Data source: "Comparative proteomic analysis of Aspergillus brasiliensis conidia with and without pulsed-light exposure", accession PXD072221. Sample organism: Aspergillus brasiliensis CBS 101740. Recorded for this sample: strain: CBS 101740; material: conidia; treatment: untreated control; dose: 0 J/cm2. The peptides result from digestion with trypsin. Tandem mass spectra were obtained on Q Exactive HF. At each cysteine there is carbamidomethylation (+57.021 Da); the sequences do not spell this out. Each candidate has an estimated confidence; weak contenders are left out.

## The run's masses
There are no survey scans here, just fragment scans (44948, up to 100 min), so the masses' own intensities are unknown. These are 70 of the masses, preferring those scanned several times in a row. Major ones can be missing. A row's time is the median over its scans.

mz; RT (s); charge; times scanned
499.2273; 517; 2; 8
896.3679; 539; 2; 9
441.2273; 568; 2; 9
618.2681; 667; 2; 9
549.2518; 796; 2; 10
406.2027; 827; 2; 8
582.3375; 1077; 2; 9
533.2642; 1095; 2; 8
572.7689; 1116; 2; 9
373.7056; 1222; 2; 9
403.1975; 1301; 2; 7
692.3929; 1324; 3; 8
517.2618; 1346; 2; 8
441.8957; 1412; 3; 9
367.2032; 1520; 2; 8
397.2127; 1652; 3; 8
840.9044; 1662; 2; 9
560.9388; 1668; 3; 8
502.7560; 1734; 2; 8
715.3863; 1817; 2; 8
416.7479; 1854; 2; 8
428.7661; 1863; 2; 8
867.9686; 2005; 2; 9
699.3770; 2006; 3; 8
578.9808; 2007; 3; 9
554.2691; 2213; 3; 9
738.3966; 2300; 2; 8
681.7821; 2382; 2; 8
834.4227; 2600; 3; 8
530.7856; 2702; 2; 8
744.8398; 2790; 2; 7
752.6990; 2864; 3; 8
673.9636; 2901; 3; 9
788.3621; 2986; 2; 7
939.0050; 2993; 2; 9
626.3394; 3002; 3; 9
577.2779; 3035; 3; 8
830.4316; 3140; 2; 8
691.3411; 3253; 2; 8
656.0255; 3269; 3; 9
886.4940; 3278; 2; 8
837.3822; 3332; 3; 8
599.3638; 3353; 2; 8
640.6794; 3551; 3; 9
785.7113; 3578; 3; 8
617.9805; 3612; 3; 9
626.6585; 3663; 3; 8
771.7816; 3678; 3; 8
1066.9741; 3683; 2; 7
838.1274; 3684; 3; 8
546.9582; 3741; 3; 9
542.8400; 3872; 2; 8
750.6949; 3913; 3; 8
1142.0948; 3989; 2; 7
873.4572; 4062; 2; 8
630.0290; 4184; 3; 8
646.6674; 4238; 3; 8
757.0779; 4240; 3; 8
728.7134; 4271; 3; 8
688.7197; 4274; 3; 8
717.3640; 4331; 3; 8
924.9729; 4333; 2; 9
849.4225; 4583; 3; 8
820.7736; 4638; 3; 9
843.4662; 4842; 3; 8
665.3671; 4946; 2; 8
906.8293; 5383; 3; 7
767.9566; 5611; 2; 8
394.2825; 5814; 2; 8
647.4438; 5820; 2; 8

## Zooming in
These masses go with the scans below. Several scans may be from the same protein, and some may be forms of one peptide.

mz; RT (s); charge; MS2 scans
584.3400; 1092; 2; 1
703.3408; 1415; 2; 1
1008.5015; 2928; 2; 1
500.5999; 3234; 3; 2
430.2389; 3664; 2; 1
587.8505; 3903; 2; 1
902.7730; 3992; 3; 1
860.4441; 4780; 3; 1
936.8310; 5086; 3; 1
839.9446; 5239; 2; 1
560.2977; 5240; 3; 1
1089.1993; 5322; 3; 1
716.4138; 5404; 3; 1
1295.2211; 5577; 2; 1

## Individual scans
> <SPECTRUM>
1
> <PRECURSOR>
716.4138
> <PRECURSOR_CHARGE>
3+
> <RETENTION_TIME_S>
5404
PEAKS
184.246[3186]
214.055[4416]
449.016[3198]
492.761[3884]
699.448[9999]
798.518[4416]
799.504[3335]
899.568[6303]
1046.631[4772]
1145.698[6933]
Possible identities:
- M(ox)KADLLNTVVFTVGLLAGLR (prob. 0.90)
Identified fragments:
492.76 b9-H2O^2+
699.45 y7
798.52 y8
899.57 y9
1046.63 y10
1145.70 y11

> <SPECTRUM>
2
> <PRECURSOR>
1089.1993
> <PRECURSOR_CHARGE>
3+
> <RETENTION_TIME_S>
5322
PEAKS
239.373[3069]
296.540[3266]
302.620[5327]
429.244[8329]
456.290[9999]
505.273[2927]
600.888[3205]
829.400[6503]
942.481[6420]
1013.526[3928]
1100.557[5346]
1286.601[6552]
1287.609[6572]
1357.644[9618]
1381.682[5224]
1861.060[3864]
Possible identities:
- LDNLNSSFCATVGLIDSVADASALDEEPAIR isolated at M+2 (prob. 0.55)
Identified fragments:
456.29 y4
829.40 y7
942.48 y8
1013.53 y9
1100.56 y10
1286.60 y12
1287.61 y12 iso1
1357.64 y13

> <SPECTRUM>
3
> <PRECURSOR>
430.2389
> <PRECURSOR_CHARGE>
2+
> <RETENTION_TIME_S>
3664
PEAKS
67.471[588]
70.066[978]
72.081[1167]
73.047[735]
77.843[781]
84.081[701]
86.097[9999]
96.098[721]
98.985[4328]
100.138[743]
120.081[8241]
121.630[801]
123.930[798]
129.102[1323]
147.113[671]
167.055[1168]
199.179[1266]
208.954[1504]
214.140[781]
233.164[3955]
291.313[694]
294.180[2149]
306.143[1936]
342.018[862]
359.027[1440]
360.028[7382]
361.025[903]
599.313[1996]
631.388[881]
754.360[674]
Possible identities:
- LFTGFFK (prob. 0.90)
Identified fragments:
84.08 Imm-K-NH3
86.10 Imm-L/I
120.08 Imm-F
129.10 y1-H2O
147.11 y1
233.16 a2
294.18 y2
306.14 int. FTG
599.31 y5

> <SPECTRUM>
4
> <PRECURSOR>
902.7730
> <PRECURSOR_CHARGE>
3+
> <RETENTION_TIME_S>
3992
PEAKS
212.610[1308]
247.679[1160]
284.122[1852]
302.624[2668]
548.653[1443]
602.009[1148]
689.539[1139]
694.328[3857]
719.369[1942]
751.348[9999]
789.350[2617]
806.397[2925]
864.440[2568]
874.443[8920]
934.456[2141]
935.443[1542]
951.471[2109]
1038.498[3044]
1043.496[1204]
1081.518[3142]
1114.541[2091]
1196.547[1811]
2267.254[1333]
Possible identities:
- AEWGTLHFTAPADVQFQSGEASTVR isolated at M+1 (prob. 0.90)
Identified fragments:
284.12 int. PAD
719.37 y7
806.40 y8
934.46 y9
1043.50 b9
1081.52 y10
1114.54 b10

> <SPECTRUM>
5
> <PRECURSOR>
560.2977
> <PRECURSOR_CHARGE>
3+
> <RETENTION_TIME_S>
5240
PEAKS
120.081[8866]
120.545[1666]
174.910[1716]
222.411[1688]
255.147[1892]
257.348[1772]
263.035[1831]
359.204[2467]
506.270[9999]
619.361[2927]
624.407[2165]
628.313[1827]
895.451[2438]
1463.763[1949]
Possible identities:
- SNLGGLLEEFIFSPR (prob. 0.90)
Identified fragments:
120.08 Imm-F
255.15 y2-NH3
359.20 y3
506.27 y4
619.36 y5
895.45 y7

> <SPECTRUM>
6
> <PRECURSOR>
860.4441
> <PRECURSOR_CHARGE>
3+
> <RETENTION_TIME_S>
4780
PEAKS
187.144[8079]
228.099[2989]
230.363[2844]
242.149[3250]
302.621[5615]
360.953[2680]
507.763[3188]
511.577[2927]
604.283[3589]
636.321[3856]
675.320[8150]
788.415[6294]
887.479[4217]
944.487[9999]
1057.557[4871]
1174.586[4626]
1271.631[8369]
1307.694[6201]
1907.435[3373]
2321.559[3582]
Possible identities:
- FAGLIHPGILGCAPSAEVLAEWNR isolated at M+1 (prob. 0.90)
Identified fragments:
242.15 int. AGL
604.28 y4
636.32 y11^2+
675.32 y5
887.48 y7
1174.59 y10
1271.63 y11
1307.69 b13

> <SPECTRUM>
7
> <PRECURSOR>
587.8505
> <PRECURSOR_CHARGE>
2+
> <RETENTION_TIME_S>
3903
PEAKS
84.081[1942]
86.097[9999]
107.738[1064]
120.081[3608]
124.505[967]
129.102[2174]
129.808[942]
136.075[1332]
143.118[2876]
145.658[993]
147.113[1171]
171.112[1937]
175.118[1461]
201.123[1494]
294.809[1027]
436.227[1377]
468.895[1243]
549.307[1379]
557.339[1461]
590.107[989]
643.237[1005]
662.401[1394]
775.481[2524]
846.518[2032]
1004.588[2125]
Possible identities:
- VAGTALLLFNR (prob. 0.99)
Identified fragments:
86.10 Imm-L/I
120.08 Imm-F
143.12 a2
171.11 b2
175.12 y1
436.23 y3
662.40 y5
775.48 y6
846.52 y7
1004.59 y9

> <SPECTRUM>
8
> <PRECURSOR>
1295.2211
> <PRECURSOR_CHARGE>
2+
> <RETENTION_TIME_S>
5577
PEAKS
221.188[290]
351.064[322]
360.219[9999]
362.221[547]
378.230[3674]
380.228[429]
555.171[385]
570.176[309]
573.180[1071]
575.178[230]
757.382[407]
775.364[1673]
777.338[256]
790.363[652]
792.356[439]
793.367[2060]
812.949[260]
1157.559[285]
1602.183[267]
Possible identities: none found

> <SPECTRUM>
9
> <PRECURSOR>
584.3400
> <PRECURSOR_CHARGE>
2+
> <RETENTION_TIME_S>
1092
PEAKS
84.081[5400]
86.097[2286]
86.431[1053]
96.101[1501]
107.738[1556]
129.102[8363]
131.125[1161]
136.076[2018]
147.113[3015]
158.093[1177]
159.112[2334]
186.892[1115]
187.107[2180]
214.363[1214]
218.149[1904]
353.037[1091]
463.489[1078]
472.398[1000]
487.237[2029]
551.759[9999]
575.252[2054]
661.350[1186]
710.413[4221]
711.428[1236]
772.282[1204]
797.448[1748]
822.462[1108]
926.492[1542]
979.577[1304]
Possible identities:
- KLESPPGLQAK (prob. 0.99)
Identified fragments:
84.08 Imm-K-NH3
86.10 Imm-L/I
129.10 y1-H2O
147.11 y1
218.15 y2
710.41 y7
797.45 y8
822.46 b8
926.49 y9

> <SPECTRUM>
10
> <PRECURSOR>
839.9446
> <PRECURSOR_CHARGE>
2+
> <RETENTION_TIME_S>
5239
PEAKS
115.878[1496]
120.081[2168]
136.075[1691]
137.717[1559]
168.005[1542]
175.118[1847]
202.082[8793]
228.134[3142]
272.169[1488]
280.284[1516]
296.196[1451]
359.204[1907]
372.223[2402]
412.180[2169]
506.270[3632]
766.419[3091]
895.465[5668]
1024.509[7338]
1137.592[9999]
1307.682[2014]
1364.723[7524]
Same neutral mass as scan 5, in a different charge state and at about the same time. Recurring here: that scan's y3, y4 and y7.
Possible identities:
- SNLGGLLEEFIFSPR (prob. 0.99)
Identified fragments:
120.08 Imm-F
175.12 y1
202.08 b2
228.13 int. NL
272.17 y2
359.20 y3
412.18 b5-NH3
506.27 y4
766.42 y6
895.47 y7
1024.51 y8
1137.59 y9
1307.68 y11
1364.72 y12

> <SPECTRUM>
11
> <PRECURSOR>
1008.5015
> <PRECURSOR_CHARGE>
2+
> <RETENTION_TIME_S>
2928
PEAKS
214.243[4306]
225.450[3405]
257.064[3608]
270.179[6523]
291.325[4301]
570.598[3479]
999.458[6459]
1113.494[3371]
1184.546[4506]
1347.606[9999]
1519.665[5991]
Possible identities:
- IGVVQTAYANGSSTDYIEK (prob. 0.90)
Identified fragments:
270.18 b3
999.46 y9
1113.49 y10
1184.55 y11
1347.61 y12
1519.67 y14

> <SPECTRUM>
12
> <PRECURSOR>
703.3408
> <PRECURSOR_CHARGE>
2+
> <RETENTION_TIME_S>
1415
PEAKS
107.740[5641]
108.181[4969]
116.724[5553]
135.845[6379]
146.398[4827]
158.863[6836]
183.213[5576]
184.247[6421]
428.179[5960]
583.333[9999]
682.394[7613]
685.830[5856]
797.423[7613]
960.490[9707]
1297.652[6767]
Possible identities:
- ETGGTYDVAHSIR (prob. 0.90)
Identified fragments:
428.18 b5-H2O
583.33 y5
682.39 y6
797.42 y7
960.49 y8

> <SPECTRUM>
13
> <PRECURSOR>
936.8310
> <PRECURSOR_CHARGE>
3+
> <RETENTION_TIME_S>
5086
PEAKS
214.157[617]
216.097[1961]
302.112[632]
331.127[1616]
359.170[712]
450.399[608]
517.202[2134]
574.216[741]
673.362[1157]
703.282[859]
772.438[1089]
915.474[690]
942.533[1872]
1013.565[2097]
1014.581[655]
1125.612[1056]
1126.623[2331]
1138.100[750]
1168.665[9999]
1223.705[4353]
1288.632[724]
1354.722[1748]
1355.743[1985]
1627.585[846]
Possible identities:
- QETFAFNKETQLFPIAGLVAAELNR isolated at M+1 (prob. 0.60)
Identified fragments:
673.36 y6
772.44 y7
942.53 y9
1013.57 y10
1223.71 y12

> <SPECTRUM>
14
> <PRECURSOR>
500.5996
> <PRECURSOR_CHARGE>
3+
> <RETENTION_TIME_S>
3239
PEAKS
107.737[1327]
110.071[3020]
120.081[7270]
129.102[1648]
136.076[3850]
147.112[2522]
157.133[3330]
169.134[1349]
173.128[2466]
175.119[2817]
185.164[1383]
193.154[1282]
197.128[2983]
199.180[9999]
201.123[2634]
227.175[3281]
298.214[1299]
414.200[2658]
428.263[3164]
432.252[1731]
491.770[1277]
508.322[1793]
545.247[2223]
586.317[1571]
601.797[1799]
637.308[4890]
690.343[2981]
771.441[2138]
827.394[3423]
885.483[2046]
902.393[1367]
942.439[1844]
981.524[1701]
Possible identities:
- LIALFDHEEIGSR (prob. 0.99)
Identified fragments:
110.07 Imm-H
120.08 Imm-F
175.12 y1
199.18 a2
227.18 b2
298.21 b3
414.20 y7^2+
432.25 y4
545.25 y9^2+
601.80 y10^2+
637.31 y11^2+
690.34 y6
827.39 y7
942.44 y8

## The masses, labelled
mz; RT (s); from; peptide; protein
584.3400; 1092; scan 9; KLESPPGLQAK; Phosphoacetylglucosamine mutase (A0A1L9UG57)
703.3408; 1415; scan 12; ETGGTYDVAHSIR; aspartyl aminopeptidase (A0A1L9UVG8)
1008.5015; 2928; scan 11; IGVVQTAYANGSSTDYIEK; Phosphoacetylglucosamine mutase (A0A1L9UG57)
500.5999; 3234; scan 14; LIALFDHEEIGSR; aspartyl aminopeptidase (A0A1L9UVG8)
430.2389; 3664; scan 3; LFTGFFK; aspartyl aminopeptidase (A0A1L9UVG8)
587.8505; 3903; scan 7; VAGTALLLFNR; E3 ubiquitin-protein ligase listerin (A0A1L9UPA4)
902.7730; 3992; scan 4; AEWGTLHFTAPADVQFQSGEASTVR isolated at M+1; Glutaminase (A0A1L9UWQ1)
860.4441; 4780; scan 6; FAGLIHPGILGCAPSAEVLAEWNR isolated at M+1; Formamidase (A0A1L9ULW0)
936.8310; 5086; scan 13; QETFAFNKETQLFPIAGLVAAELNR isolated at M+1 (uncertain); aspartyl aminopeptidase (A0A1L9UVG8), if the peptide is right
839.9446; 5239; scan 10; SNLGGLLEEFIFSPR; aspartyl aminopeptidase (A0A1L9UVG8)
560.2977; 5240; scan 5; SNLGGLLEEFIFSPR; aspartyl aminopeptidase (A0A1L9UVG8)
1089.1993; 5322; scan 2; LDNLNSSFCATVGLIDSVADASALDEEPAIR isolated at M+2 (uncertain); aspartyl aminopeptidase (A0A1L9UVG8), if the peptide is right
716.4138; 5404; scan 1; M(ox)KADLLNTVVFTVGLLAGLR; Phosphoacetylglucosamine mutase (A0A1L9UG57)
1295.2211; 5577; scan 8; unknown; -

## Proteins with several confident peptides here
- Scans 1, 9 and 11: 3 peptides of Phosphoacetylglucosamine mutase (ASPBRDRAFT_629961, A0A1L9UG57). These scans cover residues 34-53, 334-352 and 481-491 of its 551 residues.
- Scans 3, 5, 10, 12 and 14: 4 peptides of aspartyl aminopeptidase (ASPBRDRAFT_116002, A0A1L9UVG8). These scans cover residues 258-272, 304-316 and 467-486 of its 498 residues. Scans 2 and 13 may belong here too.